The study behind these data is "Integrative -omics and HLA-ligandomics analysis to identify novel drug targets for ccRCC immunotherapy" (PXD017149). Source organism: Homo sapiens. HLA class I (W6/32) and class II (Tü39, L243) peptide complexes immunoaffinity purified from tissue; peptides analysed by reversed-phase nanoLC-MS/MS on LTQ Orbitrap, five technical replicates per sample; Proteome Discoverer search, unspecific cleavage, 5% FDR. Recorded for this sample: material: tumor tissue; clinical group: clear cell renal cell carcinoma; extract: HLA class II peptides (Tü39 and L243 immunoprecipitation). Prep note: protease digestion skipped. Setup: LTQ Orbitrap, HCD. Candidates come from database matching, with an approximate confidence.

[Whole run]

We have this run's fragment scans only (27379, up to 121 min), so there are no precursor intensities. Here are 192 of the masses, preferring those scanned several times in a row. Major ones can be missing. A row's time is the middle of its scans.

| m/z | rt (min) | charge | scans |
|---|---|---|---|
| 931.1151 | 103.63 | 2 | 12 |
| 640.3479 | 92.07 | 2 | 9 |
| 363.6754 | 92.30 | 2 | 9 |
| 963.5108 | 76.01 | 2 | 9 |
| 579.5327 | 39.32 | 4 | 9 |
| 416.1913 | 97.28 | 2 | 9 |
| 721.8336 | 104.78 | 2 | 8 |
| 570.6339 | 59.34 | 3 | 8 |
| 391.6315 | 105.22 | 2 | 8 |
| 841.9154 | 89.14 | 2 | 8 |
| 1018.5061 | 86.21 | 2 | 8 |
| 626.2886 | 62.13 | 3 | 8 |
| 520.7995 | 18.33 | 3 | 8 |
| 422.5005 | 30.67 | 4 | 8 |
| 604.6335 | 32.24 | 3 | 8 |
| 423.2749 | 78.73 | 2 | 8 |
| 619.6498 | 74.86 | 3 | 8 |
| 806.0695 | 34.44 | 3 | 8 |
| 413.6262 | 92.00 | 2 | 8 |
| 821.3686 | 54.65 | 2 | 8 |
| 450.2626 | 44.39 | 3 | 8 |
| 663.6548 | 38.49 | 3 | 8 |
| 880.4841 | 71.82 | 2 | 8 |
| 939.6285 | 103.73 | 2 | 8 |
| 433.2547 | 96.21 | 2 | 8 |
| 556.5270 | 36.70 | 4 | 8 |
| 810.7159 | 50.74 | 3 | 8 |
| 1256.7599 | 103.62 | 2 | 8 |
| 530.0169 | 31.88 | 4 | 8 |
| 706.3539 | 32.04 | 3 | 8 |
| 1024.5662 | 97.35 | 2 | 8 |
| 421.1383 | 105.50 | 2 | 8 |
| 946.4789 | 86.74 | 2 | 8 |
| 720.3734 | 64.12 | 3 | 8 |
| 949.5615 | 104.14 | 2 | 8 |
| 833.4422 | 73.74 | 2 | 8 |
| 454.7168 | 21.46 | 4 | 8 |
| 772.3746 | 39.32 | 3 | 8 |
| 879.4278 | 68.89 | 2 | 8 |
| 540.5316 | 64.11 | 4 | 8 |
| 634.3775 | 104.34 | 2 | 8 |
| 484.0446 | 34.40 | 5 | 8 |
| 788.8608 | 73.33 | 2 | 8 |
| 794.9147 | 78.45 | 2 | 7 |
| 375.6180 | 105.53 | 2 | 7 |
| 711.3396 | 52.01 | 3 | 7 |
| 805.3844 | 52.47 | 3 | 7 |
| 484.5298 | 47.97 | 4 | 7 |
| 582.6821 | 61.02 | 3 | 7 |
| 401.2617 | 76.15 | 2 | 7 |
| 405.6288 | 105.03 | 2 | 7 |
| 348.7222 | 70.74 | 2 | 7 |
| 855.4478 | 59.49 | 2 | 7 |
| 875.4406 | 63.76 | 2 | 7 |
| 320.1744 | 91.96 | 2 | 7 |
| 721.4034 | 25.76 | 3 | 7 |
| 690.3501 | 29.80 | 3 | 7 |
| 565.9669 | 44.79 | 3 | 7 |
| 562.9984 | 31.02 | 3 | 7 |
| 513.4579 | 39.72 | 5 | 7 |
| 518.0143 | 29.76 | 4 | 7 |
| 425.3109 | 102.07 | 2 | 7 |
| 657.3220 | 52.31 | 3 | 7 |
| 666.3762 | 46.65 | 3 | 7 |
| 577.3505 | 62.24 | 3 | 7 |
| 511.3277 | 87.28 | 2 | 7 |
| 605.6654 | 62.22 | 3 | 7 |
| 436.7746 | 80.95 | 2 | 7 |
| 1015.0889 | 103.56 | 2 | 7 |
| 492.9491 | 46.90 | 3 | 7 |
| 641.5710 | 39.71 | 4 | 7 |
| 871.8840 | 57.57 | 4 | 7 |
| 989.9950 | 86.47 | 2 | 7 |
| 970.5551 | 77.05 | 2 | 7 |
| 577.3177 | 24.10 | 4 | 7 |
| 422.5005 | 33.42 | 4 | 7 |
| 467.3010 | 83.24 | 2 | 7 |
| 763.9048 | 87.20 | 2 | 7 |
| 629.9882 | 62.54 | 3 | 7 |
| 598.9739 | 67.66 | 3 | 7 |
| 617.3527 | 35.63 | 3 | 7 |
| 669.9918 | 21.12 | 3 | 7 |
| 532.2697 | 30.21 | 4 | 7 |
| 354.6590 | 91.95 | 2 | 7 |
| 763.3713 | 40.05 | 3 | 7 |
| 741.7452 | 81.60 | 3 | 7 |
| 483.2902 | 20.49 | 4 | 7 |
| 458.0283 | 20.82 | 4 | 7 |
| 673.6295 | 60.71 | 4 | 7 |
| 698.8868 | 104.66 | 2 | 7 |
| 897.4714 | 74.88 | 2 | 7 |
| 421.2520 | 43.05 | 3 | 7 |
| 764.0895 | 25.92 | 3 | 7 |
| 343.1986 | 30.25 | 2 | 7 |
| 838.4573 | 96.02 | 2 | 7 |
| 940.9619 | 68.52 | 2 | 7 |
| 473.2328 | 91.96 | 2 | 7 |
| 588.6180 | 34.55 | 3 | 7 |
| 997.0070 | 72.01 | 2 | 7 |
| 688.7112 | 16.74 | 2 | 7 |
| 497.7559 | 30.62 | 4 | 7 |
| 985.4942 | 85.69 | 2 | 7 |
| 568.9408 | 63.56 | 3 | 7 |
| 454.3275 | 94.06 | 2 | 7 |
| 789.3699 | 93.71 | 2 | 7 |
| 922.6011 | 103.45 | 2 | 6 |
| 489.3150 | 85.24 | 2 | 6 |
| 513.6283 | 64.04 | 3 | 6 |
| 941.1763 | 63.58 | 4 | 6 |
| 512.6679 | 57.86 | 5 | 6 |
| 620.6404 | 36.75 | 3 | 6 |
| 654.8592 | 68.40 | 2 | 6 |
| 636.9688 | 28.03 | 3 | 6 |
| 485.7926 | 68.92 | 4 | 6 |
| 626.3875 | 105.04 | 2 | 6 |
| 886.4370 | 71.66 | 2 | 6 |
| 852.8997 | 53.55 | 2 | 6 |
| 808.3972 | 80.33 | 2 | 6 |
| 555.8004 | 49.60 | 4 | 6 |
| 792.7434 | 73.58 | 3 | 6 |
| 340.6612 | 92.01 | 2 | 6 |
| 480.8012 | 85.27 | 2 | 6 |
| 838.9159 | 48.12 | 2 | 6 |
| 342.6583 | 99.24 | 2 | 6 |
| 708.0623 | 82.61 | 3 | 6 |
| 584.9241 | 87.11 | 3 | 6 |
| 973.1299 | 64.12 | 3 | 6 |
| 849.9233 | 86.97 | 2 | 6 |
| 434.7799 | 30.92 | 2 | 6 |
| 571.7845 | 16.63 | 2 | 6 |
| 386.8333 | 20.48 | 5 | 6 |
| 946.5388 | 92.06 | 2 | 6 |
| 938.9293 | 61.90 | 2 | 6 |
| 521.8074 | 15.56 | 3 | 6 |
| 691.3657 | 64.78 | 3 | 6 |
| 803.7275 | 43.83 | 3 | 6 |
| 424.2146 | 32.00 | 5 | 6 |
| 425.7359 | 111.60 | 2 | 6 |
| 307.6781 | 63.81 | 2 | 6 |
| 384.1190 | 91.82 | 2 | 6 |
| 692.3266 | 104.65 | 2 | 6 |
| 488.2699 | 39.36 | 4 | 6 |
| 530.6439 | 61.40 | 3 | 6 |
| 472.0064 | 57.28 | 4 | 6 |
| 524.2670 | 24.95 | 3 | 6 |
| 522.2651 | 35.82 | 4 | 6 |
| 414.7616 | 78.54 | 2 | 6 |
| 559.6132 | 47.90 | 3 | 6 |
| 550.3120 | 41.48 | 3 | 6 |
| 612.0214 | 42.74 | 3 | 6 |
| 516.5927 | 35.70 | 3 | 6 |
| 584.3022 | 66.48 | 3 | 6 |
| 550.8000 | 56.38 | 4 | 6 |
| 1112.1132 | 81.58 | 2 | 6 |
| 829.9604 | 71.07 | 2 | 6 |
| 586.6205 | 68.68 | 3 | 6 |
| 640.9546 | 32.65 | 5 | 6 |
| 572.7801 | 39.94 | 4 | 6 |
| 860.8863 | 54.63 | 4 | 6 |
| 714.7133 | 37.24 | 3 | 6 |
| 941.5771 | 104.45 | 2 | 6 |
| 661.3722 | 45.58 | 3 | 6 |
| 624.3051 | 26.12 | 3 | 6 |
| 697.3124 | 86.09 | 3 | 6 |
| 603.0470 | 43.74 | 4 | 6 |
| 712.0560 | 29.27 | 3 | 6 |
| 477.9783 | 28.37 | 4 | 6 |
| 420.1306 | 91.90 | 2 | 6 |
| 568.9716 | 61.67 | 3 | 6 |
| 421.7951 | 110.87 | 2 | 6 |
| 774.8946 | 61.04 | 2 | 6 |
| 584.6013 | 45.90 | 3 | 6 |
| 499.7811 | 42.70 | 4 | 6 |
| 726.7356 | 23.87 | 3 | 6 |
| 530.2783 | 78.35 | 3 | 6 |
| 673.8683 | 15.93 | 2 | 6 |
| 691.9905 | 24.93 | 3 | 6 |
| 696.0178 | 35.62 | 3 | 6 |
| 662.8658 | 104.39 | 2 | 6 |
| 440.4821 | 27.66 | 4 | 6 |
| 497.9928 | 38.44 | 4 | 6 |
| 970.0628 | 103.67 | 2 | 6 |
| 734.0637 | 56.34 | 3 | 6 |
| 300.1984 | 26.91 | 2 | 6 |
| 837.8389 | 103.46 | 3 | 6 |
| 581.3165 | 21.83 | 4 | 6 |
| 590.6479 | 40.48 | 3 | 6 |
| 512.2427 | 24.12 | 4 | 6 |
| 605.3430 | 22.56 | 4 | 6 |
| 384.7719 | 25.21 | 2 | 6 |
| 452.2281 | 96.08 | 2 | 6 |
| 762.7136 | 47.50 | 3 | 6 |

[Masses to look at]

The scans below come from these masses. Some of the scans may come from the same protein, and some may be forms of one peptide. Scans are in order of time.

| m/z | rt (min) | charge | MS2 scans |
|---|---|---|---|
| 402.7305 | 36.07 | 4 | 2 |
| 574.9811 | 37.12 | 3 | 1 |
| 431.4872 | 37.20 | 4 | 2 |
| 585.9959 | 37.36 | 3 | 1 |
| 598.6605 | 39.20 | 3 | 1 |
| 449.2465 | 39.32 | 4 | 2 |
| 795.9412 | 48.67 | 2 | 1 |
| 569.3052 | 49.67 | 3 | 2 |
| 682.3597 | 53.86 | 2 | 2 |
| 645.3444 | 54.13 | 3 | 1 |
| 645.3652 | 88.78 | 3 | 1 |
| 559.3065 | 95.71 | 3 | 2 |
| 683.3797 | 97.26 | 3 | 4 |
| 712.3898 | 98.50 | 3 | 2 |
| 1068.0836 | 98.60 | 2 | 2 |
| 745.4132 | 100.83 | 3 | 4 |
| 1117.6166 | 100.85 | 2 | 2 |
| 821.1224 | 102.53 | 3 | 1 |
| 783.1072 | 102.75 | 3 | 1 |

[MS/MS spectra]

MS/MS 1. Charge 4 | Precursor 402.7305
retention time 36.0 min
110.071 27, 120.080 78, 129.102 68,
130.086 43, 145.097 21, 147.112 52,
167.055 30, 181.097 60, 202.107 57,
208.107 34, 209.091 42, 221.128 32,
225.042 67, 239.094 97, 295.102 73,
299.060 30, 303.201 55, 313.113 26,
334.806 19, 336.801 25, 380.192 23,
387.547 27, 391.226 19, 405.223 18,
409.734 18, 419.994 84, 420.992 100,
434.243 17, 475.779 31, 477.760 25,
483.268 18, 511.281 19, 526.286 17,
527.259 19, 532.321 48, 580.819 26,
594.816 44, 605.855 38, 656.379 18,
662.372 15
Leading candidate: QPATFLARSPHVGVK
Est. probability: 0.90
From: Progranulin (GRN, P28799)
Peaks accounted for: 147.112 (y1 +K), 303.201 (y3 +GV), 475.779 (y9++), 532.321 (y10++ +L), 605.855 (y11++ +F), 656.379 (y12++ +T), 129.102 (y1-H2O), 130.086 (y1-NH3), 208.107 (b2-H2O), 209.091 (b2-NH3), 380.192 (b4-H2O), 527.259 (b5-H2O), 434.243 (b8-H2O++), 477.760 (b9-H2O++), 526.286 (b10-H2O++), 594.816 (b11-H2O++), 110.071 (H immonium), 120.080 (F immonium)

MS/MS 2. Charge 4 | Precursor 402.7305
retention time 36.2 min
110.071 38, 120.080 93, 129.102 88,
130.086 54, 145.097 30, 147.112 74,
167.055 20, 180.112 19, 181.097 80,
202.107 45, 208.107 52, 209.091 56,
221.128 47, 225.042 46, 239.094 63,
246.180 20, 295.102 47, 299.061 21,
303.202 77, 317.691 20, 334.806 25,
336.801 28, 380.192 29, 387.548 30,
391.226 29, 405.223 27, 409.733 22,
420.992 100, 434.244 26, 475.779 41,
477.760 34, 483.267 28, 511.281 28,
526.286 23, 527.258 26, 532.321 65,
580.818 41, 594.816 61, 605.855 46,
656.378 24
The same precursor as scan 1 and at about the same time. Shared peaks include that scan's y1, y3, y9++, y10++, y11++ and y12++.
Leading candidate: QPATFLARSPHVGVK
Est. probability: 0.99
From: Progranulin (GRN, P28799)
Peaks accounted for: 147.112 (y1 +K), 246.180 (y2 +V), 303.202 (y3 +G), 475.779 (y9++), 532.321 (y10++ +L), 605.855 (y11++ +F), 656.378 (y12++ +T), 129.102 (y1-H2O), 130.086 (y1-NH3), 208.107 (b2-H2O), 209.091 (b2-NH3), 380.192 (b4-H2O), 527.258 (b5-H2O), 434.244 (b8-H2O++), 477.760 (b9-H2O++), 526.286 (b10-H2O++), 594.816 (b11-H2O++), 110.071 (H immonium), 120.080 (F immonium)

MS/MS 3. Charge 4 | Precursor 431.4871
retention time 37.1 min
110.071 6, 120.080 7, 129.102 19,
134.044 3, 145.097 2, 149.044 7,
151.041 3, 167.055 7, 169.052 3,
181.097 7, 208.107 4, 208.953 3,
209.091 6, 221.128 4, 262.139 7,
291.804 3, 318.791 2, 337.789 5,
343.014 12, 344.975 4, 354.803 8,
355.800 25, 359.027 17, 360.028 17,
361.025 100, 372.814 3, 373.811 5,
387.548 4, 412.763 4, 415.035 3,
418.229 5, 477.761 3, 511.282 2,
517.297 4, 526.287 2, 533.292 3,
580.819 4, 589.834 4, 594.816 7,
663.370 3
Relative to scan 1, this peptide measures about 115.03 Da heavier. Moved by the same mass, divided by the ion's charge: that scan's y1 to 262.139 (y2 here), y3 to 418.229 (y4 here), y9++ to 533.292 (y10++ here), y10++ to 589.834 (y11++ here), y11++ to 663.370 (y12++ here).
Leading candidate: QPATFLARSPHVGVKD
Est. probability: 0.90
From: Progranulin (GRN, P28799)
Peaks accounted for: 134.044 (y1 +D), 262.139 (y2 +K), 418.229 (y4 +GV), 517.297 (y5 +V), 533.292 (y10++), 589.834 (y11++ +L), 663.370 (y12++ +F), 208.107 (b2-H2O), 209.091 (b2-NH3), 477.761 (b9-H2O++), 526.287 (b10-H2O++), 594.816 (b11-H2O++), 110.071 (H immonium), 120.080 (F immonium)

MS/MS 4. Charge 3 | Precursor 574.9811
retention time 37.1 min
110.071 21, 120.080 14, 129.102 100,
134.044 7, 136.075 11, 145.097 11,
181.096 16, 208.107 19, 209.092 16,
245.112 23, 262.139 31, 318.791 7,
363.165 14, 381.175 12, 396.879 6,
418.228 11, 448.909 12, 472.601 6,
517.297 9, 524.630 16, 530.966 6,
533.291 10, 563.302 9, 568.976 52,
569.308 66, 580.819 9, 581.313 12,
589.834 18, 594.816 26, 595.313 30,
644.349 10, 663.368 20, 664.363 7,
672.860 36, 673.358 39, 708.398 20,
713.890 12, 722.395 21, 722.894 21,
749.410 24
The same neutral mass as scan 3, in a different charge state and at about the same time. The peaks in common include scan 3's y1, y2, y4, y5, y10++, y11++ and y12++.
Leading candidate: QPATFLARSPHVGVKD
Est. probability: 0.99
From: Progranulin (GRN, P28799)
Peaks accounted for: 134.044 (y1 +D), 262.139 (y2 +K), 418.228 (y4 +GV), 517.297 (y5 +V), 533.291 (y10++), 589.834 (y11++ +L), 663.368 (y12++ +F), 713.890 (y13++ +T), 749.410 (y14++ +A), 245.112 (y2-NH3), 208.107 (b2-H2O), 209.092 (b2-NH3), 381.175 (b4-NH3), 594.816 (b11-H2O++), 595.313 (b11-NH3++), 644.349 (b12-H2O++), 672.860 (b13-H2O++), 673.358 (b13-NH3++), 722.395 (b14-H2O++), 568.976 (precursor-H2O+++), 569.308 (precursor-NH3+++), 110.071 (H immonium), 120.080 (F immonium), 722.894 (b14-H2O++ iso1)

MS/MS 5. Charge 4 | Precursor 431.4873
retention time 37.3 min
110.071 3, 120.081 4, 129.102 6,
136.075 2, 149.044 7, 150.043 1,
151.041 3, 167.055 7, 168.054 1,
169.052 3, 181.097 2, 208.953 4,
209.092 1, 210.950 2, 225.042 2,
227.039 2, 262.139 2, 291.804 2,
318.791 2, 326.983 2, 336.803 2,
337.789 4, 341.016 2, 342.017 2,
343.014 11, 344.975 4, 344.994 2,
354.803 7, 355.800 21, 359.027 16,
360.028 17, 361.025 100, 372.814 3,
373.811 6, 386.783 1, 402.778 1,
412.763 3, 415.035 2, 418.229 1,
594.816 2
Leading candidate: QPATFLARSPHVGVKD
Est. probability: 0.60
From: Progranulin (GRN, P28799), if the peptide is right
Peaks accounted for: 262.139 (y2 +KD), 418.229 (y4 +GV), 209.092 (b2-NH3), 594.816 (b11-H2O++), 110.071 (H immonium), 120.081 (F immonium)

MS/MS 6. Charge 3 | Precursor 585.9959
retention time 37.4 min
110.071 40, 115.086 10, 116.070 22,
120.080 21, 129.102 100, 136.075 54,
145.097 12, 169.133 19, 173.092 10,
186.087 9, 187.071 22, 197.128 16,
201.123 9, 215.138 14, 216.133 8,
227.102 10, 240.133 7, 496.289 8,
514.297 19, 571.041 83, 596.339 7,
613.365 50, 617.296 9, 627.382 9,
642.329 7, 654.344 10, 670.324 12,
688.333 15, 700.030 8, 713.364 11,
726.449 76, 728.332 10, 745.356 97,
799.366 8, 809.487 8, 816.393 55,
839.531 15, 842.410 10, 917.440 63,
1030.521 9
Leading candidate: ANSKLVIITAGARQQEG
Est. probability: 0.99
From: L-lactate dehydrogenase A chain (LDHA, P00338)
Peaks accounted for: 617.296 (y5), 688.333 (y6 +A), 745.356 (y7 +G), 816.393 (y8 +A), 917.440 (y9 +T), 1030.521 (y10 +I), 186.087 (b2 +AN), 514.297 (b5 +SKL), 613.365 (b6 +V), 726.449 (b7 +I), 839.531 (b8 +I), 187.071 (y2-H2O), 670.324 (y6-H2O), 728.332 (y7-NH3), 799.366 (y8-NH3), 496.289 (b5-H2O), 596.339 (b6-NH3), 145.097 (int TA-CO), 173.092 (int TA), 197.128 (int IT-H2O), 215.138 (int IT), 216.133 (int SK)

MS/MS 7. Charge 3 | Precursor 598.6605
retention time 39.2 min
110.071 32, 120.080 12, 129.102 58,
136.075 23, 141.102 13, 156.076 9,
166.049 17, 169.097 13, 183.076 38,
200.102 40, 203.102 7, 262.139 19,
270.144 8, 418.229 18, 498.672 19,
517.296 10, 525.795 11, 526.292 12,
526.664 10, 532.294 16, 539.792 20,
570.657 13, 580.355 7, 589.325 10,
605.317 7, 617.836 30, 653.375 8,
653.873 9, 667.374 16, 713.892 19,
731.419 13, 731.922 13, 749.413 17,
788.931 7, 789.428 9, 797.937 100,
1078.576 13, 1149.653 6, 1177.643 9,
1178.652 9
Compared with scan 4, the neutral mass is about 71.04 Da heavier. Shared peaks include that scan's y2, y4, y5, y13++ and y14++.
Leading candidate: AQPATFLARSPHVGVKD
Est. probability: 0.90
From: Progranulin (GRN, P28799)
Peaks accounted for: 262.139 (y2 +KD), 418.229 (y4 +GV), 517.296 (y5 +V), 1178.652 (y11), 713.892 (y13++ +TF), 749.413 (y14++ +A), 797.937 (y15++ +P), 532.294 (y15+++), 200.102 (b2 +AQ), 788.931 (y15-H2O++), 789.428 (y15-NH3++), 183.076 (b2-NH3), 141.102 (int PA-CO), 169.097 (int PA), 270.144 (int PAT), 110.071 (H immonium), 120.080 (F immonium)

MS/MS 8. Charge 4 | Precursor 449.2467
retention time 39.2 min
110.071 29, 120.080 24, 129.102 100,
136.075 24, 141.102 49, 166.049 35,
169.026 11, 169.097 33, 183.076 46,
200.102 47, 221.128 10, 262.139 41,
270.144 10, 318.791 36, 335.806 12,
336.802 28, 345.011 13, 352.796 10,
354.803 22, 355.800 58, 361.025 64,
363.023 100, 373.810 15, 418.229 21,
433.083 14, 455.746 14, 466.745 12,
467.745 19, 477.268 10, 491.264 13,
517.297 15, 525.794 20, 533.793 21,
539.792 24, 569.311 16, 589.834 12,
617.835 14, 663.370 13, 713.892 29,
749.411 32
Same neutral mass as scan 7, at another charge and at about the same time. Shared peaks include scan 7's b2, y2, y4, y5, y13++ and y14++.
Leading candidate: AQPATFLARSPHVGVKD
Est. probability: 0.99
From: Progranulin (GRN, P28799)
Peaks accounted for: 262.139 (y2 +KD), 418.229 (y4 +GV), 517.297 (y5 +V), 589.834 (y11++), 663.370 (y12++ +F), 713.892 (y13++ +T), 749.411 (y14++ +A), 200.102 (b2 +AQ), 183.076 (b2-NH3), 270.144 (int PAT), 110.071 (H immonium), 120.080 (F immonium)

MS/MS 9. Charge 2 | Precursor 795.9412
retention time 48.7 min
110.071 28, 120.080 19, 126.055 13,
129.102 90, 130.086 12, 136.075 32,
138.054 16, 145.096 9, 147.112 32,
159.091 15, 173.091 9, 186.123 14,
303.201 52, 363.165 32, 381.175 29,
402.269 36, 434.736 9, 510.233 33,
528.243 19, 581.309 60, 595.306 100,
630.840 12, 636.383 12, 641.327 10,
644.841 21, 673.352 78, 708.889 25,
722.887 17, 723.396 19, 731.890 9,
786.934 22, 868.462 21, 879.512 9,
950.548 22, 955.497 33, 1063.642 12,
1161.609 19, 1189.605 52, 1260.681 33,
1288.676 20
Leading candidate: (pyro)-QPATFLARSPHVGVK
Est. probability: 0.99
From: Progranulin (GRN, P28799)
Peaks accounted for: 147.112 (y1 +K), 303.201 (y3 +GV), 402.269 (y4 +V), 636.383 (y6 +PH), 879.512 (y8 +RS), 950.548 (y9 +A), 1063.642 (y10 +L), 381.175 (b4), 528.243 (b5 +F), 641.327 (b6 +L), 868.462 (b8 +AR), 434.736 (b8++), 955.497 (b9 +S), 1189.605 (b11 +PH), 595.306 (b11++), 1288.676 (b12 +V), 644.841 (b12++), 673.352 (b13++ +G), 722.887 (b14++ +V), 129.102 (y1-H2O), 130.086 (y1-NH3), 363.165 (b4-H2O), 510.233 (b5-H2O), 1161.609 (a11), 1260.681 (a12), 786.934 (precursor-H2O++), 145.096 (int AT-CO), 173.091 (int AT), 110.071 (H immonium), 120.080 (F immonium)

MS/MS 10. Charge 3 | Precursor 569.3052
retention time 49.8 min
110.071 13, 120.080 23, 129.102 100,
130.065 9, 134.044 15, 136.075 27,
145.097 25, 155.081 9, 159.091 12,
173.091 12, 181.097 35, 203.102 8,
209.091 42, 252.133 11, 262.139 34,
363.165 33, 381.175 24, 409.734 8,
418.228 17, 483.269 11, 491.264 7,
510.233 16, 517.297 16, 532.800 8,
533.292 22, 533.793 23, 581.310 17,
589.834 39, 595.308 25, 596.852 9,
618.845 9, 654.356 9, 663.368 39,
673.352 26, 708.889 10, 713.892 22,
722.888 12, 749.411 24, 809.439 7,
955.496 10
Relative to scan 3, this peptide measures about 17.03 Da lighter. Shared peaks include that scan's y1, y2, y4, y5, y10++, y11++ and y12++.
Leading candidate: (pyro)-QPATFLARSPHVGVKD
Est. probability: 0.99
From: Progranulin (GRN, P28799)
Peaks accounted for: 134.044 (y1 +D), 262.139 (y2 +K), 418.228 (y4 +GV), 517.297 (y5 +V), 654.356 (y6 +H), 533.292 (y10++), 589.834 (y11++ +L), 663.368 (y12++ +F), 713.892 (y13++ +T), 749.411 (y14++ +A), 209.091 (b2 +(pyro)-QP), 381.175 (b4 +AT), 955.496 (b9), 595.308 (b11++ +PH), 673.352 (b13++ +VG), 722.888 (b14++ +V), 363.165 (b4-H2O), 510.233 (b5-H2O), 181.097 (a2), 252.133 (a3), 145.097 (int AT-CO), 155.081 (int AT-H2O), 173.091 (int AT), 110.071 (H immonium), 120.080 (F immonium), 533.793 (y10++ iso1)

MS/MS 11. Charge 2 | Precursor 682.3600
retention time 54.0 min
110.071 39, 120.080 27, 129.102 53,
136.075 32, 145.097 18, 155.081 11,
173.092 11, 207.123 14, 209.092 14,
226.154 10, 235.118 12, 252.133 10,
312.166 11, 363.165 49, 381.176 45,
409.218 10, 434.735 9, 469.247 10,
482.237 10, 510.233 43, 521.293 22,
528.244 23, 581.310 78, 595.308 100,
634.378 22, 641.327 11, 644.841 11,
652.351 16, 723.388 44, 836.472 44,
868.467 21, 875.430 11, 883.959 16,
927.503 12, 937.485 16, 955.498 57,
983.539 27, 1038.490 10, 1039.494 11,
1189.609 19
Against scan 9, the neutral mass is about 227.16 Da lighter. Recurring here: that scan's b5, b6, b8, b8++, b9, b11, b11++ and b12++. Shifted by that mass: that scan's y6 to 409.218 (y4 here), y8 to 652.351 (y6 here), y9 to 723.388 (y7 here), y10 to 836.472 (y8 here).
Leading candidate: (pyro)-QPATFLARSPHVG
Est. probability: 0.99
From: Progranulin (GRN, P28799)
Peaks accounted for: 312.166 (y3 +HVG), 409.218 (y4 +P), 652.351 (y6 +RS), 723.388 (y7 +A), 836.472 (y8 +L), 983.539 (y9 +F), 209.092 (b2 +(pyro)-QP), 381.176 (b4 +AT), 528.244 (b5 +F), 641.327 (b6 +L), 868.467 (b8 +AR), 434.735 (b8++), 955.498 (b9 +S), 1189.609 (b11 +PH), 595.308 (b11++), 644.841 (b12++ +V), 363.165 (b4-H2O), 510.233 (b5-H2O), 937.485 (b9-H2O), 469.247 (b9-H2O++), 252.133 (a3), 927.503 (a9), 145.097 (int AT-CO), 155.081 (int AT-H2O), 173.092 (int AT), 207.123 (int PH-CO), 235.118 (int PH), 110.071 (H immonium), 120.080 (F immonium)

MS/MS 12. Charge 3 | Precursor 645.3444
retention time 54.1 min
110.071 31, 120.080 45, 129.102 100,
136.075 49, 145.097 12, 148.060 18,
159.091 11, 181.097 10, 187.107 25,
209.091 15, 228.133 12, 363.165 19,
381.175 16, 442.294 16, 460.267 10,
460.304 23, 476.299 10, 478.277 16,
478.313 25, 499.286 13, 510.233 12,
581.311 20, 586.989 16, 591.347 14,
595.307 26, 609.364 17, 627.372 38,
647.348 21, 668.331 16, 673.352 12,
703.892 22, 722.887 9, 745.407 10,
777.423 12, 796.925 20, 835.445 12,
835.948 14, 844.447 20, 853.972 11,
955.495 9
Relative to scan 10, this peptide measures about 228.12 Da heavier. Shared peaks include that scan's b2, b4, b9, b11++, b13++ and b14++. Shifted by that mass, divided by the ion's charge: that scan's y5 to 745.407 (y7 here), y10++ to 647.348 (y12++ here), y11++ to 703.892 (y13++ here), y12++ to 777.423 (y14++ here).
Leading candidate: (pyro)-QPATFLARSPHVGVKDVE
Est. probability: 0.99
From: Progranulin (GRN, P28799)
Peaks accounted for: 148.060 (y1 +E), 745.407 (y7), 647.348 (y12++), 703.892 (y13++ +L), 777.423 (y14++ +F), 209.091 (b2 +(pyro)-QP), 381.175 (b4 +AT), 955.495 (b9), 595.307 (b11++ +PH), 673.352 (b13++ +VG), 722.887 (b14++ +V), 844.447 (b16++ +KD), 363.165 (b4-H2O), 510.233 (b5-H2O), 835.445 (b16-H2O++), 181.097 (a2), 110.071 (H immonium), 120.080 (F immonium), 835.948 (b16-H2O++ iso1)

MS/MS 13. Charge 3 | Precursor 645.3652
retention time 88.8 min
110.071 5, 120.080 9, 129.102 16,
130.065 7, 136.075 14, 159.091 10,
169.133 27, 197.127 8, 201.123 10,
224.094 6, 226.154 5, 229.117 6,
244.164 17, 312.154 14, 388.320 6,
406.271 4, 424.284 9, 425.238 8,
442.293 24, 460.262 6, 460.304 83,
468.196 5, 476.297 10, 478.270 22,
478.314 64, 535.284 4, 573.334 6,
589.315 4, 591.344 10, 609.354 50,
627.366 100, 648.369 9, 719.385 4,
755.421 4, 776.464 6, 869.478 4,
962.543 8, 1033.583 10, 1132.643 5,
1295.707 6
Leading candidate: PVDILTYVAWKISGFPK
Est. probability: 0.70
Close rivals: PVDILTYVAWKLSGFPK (0.30)
Mass alone cannot separate the I and L versions.
From: L-lactate dehydrogenase A chain (LDHA, P00338) (or a close relative)
Peaks accounted for (first sequence): 244.164 (y2 +PK), 535.284 (y5 +SGF), 648.369 (y6 +I), 776.464 (y7 +K), 962.543 (y8 +W), 1033.583 (y9 +A), 1132.643 (y10 +V), 1295.707 (y11 +Y), 755.421 (y13++ +LT), 869.478 (y15++ +DI), 197.127 (b2 +PV), 312.154 (b3 +D), 425.238 (b4 +I), 129.102 (y1-H2O), 226.154 (y2-H2O), 169.133 (a2), 120.080 (F immonium), 136.075 (Y immonium), 159.091 (W immonium)

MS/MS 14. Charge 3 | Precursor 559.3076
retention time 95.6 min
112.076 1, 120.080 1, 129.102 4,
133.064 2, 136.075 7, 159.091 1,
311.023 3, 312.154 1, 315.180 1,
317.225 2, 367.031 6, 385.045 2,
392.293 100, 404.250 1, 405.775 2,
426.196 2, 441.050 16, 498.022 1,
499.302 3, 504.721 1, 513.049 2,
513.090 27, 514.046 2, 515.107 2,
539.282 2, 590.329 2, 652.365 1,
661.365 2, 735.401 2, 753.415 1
Leading candidate: NPVDILTYVAWKISG
Est. probability: 0.60
Close rivals: NPVDILTYVAWKLSG (0.25)
Mass alone cannot separate the I and L versions.
From: L-lactate dehydrogenase A chain (LDHA, P00338) (or a close relative)
Peaks accounted for (first sequence): 404.250 (y4), 590.329 (y5 +W), 661.365 (y6 +A), 426.196 (b4), 539.282 (b5 +I), 652.365 (b6 +L), 753.415 (b7 +T), 735.401 (b7-H2O), 136.075 (Y immonium), 159.091 (W immonium)

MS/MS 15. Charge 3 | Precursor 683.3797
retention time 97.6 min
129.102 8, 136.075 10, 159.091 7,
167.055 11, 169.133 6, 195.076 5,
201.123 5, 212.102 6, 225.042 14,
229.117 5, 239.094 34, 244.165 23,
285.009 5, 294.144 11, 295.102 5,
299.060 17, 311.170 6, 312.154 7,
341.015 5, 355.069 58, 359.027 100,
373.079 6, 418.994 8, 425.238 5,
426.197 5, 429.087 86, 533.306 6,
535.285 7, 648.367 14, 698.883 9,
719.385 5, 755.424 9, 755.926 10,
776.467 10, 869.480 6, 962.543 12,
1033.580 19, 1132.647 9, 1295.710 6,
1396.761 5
Leading candidate: NPVDILTYVAWKISGFPK
Est. probability: 0.70
Close rivals: NPVDILTYVAWKLSGFPK (0.30)
Mass alone cannot separate the I and L versions.
From: L-lactate dehydrogenase A chain (LDHA, P00338) (or a close relative)
Peaks accounted for (first sequence): 244.165 (y2 +PK), 535.285 (y5 +SGF), 648.367 (y6 +I), 776.467 (y7 +K), 962.543 (y8 +W), 1033.580 (y9 +A), 1132.647 (y10 +V), 1295.710 (y11 +Y), 1396.761 (y12 +T), 698.883 (y12++), 755.424 (y13++ +L), 869.480 (y15++ +DI), 212.102 (b2 +NP), 311.170 (b3 +V), 426.197 (b4 +D), 129.102 (y1-H2O), 195.076 (b2-NH3), 294.144 (b3-NH3), 312.154 (int PVD), 425.238 (int PVDI), 136.075 (Y immonium), 159.091 (W immonium), 755.926 (y13++ iso1)

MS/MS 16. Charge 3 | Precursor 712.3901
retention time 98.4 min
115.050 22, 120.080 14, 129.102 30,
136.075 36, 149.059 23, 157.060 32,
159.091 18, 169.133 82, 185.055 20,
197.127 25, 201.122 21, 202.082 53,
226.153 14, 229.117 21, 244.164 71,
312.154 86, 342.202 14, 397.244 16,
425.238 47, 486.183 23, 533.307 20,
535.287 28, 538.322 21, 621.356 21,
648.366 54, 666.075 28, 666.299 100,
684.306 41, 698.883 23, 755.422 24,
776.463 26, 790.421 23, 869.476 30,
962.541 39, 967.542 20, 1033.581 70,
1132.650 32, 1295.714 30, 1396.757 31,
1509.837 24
Leading candidate: SNPVDILTYVAWKISGFPK
Est. probability: 0.99
From: L-lactate dehydrogenase A chain (LDHA, P00338)
Peaks accounted for: 244.164 (y2 +PK), 535.287 (y5 +SGF), 648.366 (y6 +I), 776.463 (y7 +K), 962.541 (y8 +W), 1033.581 (y9 +A), 1132.650 (y10 +V), 1295.714 (y11 +Y), 1396.757 (y12 +T), 698.883 (y12++), 1509.837 (y13 +L), 755.422 (y13++), 869.476 (y15++ +DI), 967.542 (y17++ +PV), 202.082 (b2 +SN), 129.102 (y1-H2O), 226.153 (y2-H2O), 185.055 (b2-NH3), 169.133 (int PV-CO), 197.127 (int PV), 201.122 (int IS), 229.117 (int DI), 312.154 (int PVD), 342.202 (int DIL), 425.238 (int PVDI), 538.322 (int PVDIL), 120.080 (F immonium), 136.075 (Y immonium), 159.091 (W immonium)

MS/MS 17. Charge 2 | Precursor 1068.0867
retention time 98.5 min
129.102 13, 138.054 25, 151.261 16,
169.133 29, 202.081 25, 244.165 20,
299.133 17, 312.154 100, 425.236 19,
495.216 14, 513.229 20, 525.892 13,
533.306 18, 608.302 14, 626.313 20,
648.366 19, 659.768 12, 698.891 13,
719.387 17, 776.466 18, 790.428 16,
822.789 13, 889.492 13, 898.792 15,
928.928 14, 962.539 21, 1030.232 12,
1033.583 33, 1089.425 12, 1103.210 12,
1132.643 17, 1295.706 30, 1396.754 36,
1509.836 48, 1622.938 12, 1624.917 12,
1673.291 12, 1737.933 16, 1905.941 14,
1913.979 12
Same neutral mass as scan 16, in a different charge state and at about the same time. The peaks in common include that scan's y7, y8, y9, y10, y11, y12, y12++ and y13.
Leading candidate: SNPVDILTYVAWKISGFPK
Est. probability: 0.90
From: L-lactate dehydrogenase A chain (LDHA, P00338)
Peaks accounted for: 244.165 (y2 +PK), 648.366 (y6), 776.466 (y7 +K), 962.539 (y8 +W), 1033.583 (y9 +A), 1132.643 (y10 +V), 1295.706 (y11 +Y), 1396.754 (y12 +T), 698.891 (y12++), 1509.836 (y13 +L), 1622.938 (y14 +I), 1737.933 (y15 +D), 202.081 (b2 +SN), 299.133 (b3 +P), 513.229 (b5 +VD), 626.313 (b6 +I), 129.102 (y1-H2O), 495.216 (b5-H2O), 608.302 (b6-H2O), 312.154 (int PVD), 425.236 (int PVDI)

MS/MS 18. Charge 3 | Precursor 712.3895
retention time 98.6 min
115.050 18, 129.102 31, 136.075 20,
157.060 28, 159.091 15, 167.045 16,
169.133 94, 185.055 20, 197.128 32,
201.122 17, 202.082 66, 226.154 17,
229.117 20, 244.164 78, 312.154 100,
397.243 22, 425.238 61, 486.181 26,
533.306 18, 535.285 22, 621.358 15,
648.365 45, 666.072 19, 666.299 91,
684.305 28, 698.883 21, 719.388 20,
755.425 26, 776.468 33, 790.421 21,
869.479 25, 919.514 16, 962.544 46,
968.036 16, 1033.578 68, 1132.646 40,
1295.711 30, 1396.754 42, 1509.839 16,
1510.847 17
The same precursor as scan 16 and at about the same time. Recurring here: that scan's y9, y10, y11, y12, y12++, y13, y13++ and y15++.
Leading candidate: SNPVDILTYVAWKISGFPK
Est. probability: 0.99
From: L-lactate dehydrogenase A chain (LDHA, P00338)
Peaks accounted for: 244.164 (y2 +PK), 535.285 (y5 +SGF), 648.365 (y6 +I), 776.468 (y7 +K), 962.544 (y8 +W), 1033.578 (y9 +A), 1132.646 (y10 +V), 1295.711 (y11 +Y), 1396.754 (y12 +T), 698.883 (y12++), 1509.839 (y13 +L), 755.425 (y13++), 869.479 (y15++ +DI), 202.082 (b2 +SN), 129.102 (y1-H2O), 226.154 (y2-H2O), 185.055 (b2-NH3), 169.133 (int PV-CO), 197.128 (int PV), 201.122 (int IS), 229.117 (int DI), 312.154 (int PVD), 425.238 (int PVDI), 136.075 (Y immonium), 159.091 (W immonium), 1510.847 (y13 iso1)

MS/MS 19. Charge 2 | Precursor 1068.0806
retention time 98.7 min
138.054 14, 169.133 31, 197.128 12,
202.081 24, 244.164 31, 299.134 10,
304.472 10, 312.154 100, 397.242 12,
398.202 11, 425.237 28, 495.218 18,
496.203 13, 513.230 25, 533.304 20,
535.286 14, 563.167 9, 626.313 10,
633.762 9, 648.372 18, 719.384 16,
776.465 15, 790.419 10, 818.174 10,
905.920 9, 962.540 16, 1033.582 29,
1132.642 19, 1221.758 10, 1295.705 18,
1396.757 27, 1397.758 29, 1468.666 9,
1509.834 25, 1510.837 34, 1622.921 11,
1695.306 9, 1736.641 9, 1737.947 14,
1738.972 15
Same neutral mass as scan 18, at another charge and at about the same time. Shared peaks include that scan's y6, y7, y8, y9, y10, y11, y12 and y13.
Leading candidate: SNPVDILTYVAWKISGFPK
Est. probability: 0.99
From: L-lactate dehydrogenase A chain (LDHA, P00338)
Peaks accounted for: 244.164 (y2 +PK), 535.286 (y5 +SGF), 648.372 (y6 +I), 776.465 (y7 +K), 962.540 (y8 +W), 1033.582 (y9 +A), 1132.642 (y10 +V), 1295.705 (y11 +Y), 1396.757 (y12 +T), 1509.834 (y13 +L), 1622.921 (y14 +I), 1737.947 (y15 +D), 202.081 (b2 +SN), 299.134 (b3 +P), 398.202 (b4 +V), 513.230 (b5 +D), 626.313 (b6 +I), 495.218 (b5-H2O), 496.203 (b5-NH3), 169.133 (int PV-CO), 197.128 (int PV), 312.154 (int PVD), 425.237 (int PVDI), 1397.758 (y12 iso1), 1510.837 (y13 iso1)

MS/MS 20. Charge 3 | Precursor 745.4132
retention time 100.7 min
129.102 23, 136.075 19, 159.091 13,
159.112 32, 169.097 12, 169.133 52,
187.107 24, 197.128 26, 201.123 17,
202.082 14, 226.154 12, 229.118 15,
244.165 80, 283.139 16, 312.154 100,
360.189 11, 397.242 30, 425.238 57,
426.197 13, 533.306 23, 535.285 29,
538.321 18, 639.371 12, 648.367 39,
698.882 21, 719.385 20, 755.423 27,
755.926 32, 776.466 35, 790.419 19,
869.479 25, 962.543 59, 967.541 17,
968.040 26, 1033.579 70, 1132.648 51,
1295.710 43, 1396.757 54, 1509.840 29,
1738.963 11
Relative to scan 17, the neutral mass is about 99.06 Da heavier. Recurring here: that scan's y7, y8, y9, y10, y11, y12, y12++ and y13.
Leading candidate: VSNPVDILTYVAWKISGFPK
Est. probability: 0.99
From: L-lactate dehydrogenase A chain (LDHA, P00338)
Peaks accounted for: 244.165 (y2 +PK), 535.285 (y5 +SGF), 648.367 (y6 +I), 776.466 (y7 +K), 962.543 (y8 +W), 1033.579 (y9 +A), 1132.648 (y10 +V), 1295.710 (y11 +Y), 1396.757 (y12 +T), 698.882 (y12++), 1509.840 (y13 +L), 755.423 (y13++), 869.479 (y15++ +DI), 967.541 (y17++ +PV), 187.107 (b2 +VS), 129.102 (y1-H2O), 226.154 (y2-H2O), 169.097 (b2-H2O), 283.139 (b3-H2O), 159.112 (a2), 169.133 (int PV-CO), 197.128 (int PV), 201.123 (int IS), 202.082 (int SN), 229.118 (int DI), 312.154 (int PVD), 425.238 (int PVDI), 426.197 (int NPVD), 538.321 (int PVDIL), 639.371 (int PVDILT), 136.075 (Y immonium), 159.091 (W immonium), 755.926 (y13++ iso1), 968.040 (y17++ iso1)

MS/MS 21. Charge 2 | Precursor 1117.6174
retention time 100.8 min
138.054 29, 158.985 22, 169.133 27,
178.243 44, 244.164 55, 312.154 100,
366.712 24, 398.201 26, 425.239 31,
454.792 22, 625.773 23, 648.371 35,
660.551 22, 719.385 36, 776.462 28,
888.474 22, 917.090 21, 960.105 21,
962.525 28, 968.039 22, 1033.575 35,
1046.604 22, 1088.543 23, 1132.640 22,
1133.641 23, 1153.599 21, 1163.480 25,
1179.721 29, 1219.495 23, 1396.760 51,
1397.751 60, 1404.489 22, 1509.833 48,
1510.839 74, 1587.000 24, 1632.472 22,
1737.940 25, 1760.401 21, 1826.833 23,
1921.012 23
The same neutral mass as scan 20, in a different charge state and at about the same time. The peaks in common include that scan's y2, y6, y7, y9, y10, y12 and y13.
Leading candidate: VSNPVDILTYVAWKISGFPK
Est. probability: 0.90
From: L-lactate dehydrogenase A chain (LDHA, P00338)
Peaks accounted for: 244.164 (y2 +PK), 648.371 (y6), 776.462 (y7 +K), 1033.575 (y9 +AW), 1132.640 (y10 +V), 1396.760 (y12 +TY), 1509.833 (y13 +L), 1737.940 (y15 +DI), 398.201 (b4), 312.154 (int PVD), 425.239 (int PVDI), 1133.641 (y10 iso1), 1397.751 (y12 iso1), 1510.839 (y13 iso1)

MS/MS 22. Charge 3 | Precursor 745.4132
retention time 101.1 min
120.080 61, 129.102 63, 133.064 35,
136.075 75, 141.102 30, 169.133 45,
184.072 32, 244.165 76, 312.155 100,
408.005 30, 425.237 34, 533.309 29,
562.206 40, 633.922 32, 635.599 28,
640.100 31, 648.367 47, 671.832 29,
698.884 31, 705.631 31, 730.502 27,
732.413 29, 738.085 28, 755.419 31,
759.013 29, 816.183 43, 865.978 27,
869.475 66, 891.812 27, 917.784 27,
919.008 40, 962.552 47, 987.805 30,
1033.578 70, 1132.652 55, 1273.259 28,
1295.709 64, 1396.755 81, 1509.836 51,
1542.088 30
The same precursor as scan 20 and at about the same time. The peaks in common include that scan's y9, y10, y11, y12, y12++, y13, y13++ and y15++.
Leading candidate: VSNPVDILTYVAWKISGFPK
Est. probability: 0.99
From: L-lactate dehydrogenase A chain (LDHA, P00338)
Peaks accounted for: 244.165 (y2 +PK), 648.367 (y6), 962.552 (y8 +WK), 1033.578 (y9 +A), 1132.652 (y10 +V), 1295.709 (y11 +Y), 1396.755 (y12 +T), 698.884 (y12++), 1509.836 (y13 +L), 755.419 (y13++), 869.475 (y15++ +DI), 919.008 (y16++ +V), 129.102 (y1-H2O), 312.155 (int PVD), 425.237 (int PVDI), 120.080 (F immonium), 136.075 (Y immonium)

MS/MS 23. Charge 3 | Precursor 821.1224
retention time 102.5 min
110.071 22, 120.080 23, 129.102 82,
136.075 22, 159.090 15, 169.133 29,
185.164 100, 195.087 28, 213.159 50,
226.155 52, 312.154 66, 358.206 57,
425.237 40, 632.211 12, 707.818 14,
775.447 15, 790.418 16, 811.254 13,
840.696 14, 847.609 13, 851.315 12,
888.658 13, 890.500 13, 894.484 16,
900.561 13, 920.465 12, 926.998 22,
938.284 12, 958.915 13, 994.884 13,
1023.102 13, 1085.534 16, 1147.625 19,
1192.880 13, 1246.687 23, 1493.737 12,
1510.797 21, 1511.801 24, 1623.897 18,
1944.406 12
Leading candidate: IVSNPVDILTYVAWKISGFPKN
Est. probability: 0.90
From: L-lactate dehydrogenase A chain (LDHA, P00338)
Peaks accounted for: 358.206 (y3 +PKN), 890.500 (y8), 1147.625 (y10 +AW), 1246.687 (y11 +V), 1510.797 (y13 +TY), 213.159 (b2 +IV), 185.164 (a2), 312.154 (int PVD), 425.237 (int PVDI), 120.080 (F immonium), 136.075 (Y immonium), 159.090 (W immonium), 1511.801 (y13 iso1)

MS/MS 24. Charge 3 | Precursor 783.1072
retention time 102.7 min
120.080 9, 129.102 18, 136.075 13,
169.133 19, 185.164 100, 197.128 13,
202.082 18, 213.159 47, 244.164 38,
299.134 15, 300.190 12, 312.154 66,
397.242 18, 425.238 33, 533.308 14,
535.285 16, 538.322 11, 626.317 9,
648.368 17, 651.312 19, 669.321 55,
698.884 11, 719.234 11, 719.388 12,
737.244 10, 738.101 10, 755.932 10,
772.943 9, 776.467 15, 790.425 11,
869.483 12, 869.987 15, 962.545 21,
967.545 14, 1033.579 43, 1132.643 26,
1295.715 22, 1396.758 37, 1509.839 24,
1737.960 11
Against scan 21, the neutral mass is about 113.08 Da heavier. The peaks in common include that scan's y2, y6, y7, y9, y10, y12, y13 and y15.
Leading candidate: IVSNPVDILTYVAWKISGFPK
Est. probability: 0.99
From: L-lactate dehydrogenase A chain (LDHA, P00338)
Peaks accounted for: 244.164 (y2 +PK), 535.285 (y5 +SGF), 648.368 (y6 +I), 776.467 (y7 +K), 962.545 (y8 +W), 1033.579 (y9 +A), 1132.643 (y10 +V), 1295.715 (y11 +Y), 1396.758 (y12 +T), 698.884 (y12++), 1509.839 (y13 +L), 1737.960 (y15 +DI), 869.483 (y15++), 967.545 (y17++ +PV), 213.159 (b2 +IV), 300.190 (b3 +S), 129.102 (y1-H2O), 185.164 (a2), 169.133 (int PV-CO), 197.128 (int PV), 202.082 (int SN), 299.134 (int SNP), 312.154 (int PVD), 425.238 (int PVDI), 538.322 (int PVDIL), 120.080 (F immonium), 136.075 (Y immonium), 869.987 (y15++ iso1)

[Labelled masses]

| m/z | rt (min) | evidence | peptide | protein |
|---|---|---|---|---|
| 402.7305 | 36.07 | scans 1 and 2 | QPATFLARSPHVGVK | GRN |
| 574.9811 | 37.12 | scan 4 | QPATFLARSPHVGVKD | GRN |
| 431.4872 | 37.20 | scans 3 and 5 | QPATFLARSPHVGVKD | GRN |
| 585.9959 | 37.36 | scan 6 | ANSKLVIITAGARQQEG | LDHA |
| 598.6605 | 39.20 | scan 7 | AQPATFLARSPHVGVKD | GRN |
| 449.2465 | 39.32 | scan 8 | AQPATFLARSPHVGVKD | GRN |
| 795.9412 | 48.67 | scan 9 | (pyro)-QPATFLARSPHVGVK | GRN |
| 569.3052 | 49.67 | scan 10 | (pyro)-QPATFLARSPHVGVKD | GRN |
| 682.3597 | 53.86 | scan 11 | (pyro)-QPATFLARSPHVG | GRN |
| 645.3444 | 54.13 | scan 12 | (pyro)-QPATFLARSPHVGVKDVE | GRN |
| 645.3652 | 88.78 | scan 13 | PVDILTYVAWKISGFPK (I or L uncertain) | LDHA (or a close relative) |
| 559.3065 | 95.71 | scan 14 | NPVDILTYVAWKISG (I or L uncertain) | LDHA (or a close relative) |
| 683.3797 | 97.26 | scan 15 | NPVDILTYVAWKISGFPK (I or L uncertain) | LDHA (or a close relative) |
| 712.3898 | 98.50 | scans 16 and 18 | SNPVDILTYVAWKISGFPK | LDHA |
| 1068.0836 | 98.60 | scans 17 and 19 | SNPVDILTYVAWKISGFPK | LDHA |
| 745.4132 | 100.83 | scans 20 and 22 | VSNPVDILTYVAWKISGFPK | LDHA |
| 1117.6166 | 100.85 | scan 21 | VSNPVDILTYVAWKISGFPK | LDHA |
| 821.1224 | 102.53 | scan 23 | IVSNPVDILTYVAWKISGFPKN | LDHA |
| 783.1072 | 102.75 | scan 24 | IVSNPVDILTYVAWKISGFPK | LDHA |

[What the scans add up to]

- Scans 1, 2, 3, 4, 7, 8, 9, 10, 11 and 12: 5 peptides of Progranulin (GRN, P28799). These scans cover residues 502-520 of its 593 residues. Scan 5 may belong here too.
- Scans 6, 13, 14, 15, 16, 17, 18, 19, 20, 21, 22, 23 and 24: 8 peptides of L-lactate dehydrogenase A chain (LDHA, P00338). These scans cover residues 87-103 and 135-156 of its 332 residues. 3 of the peptides could also come from a close relative.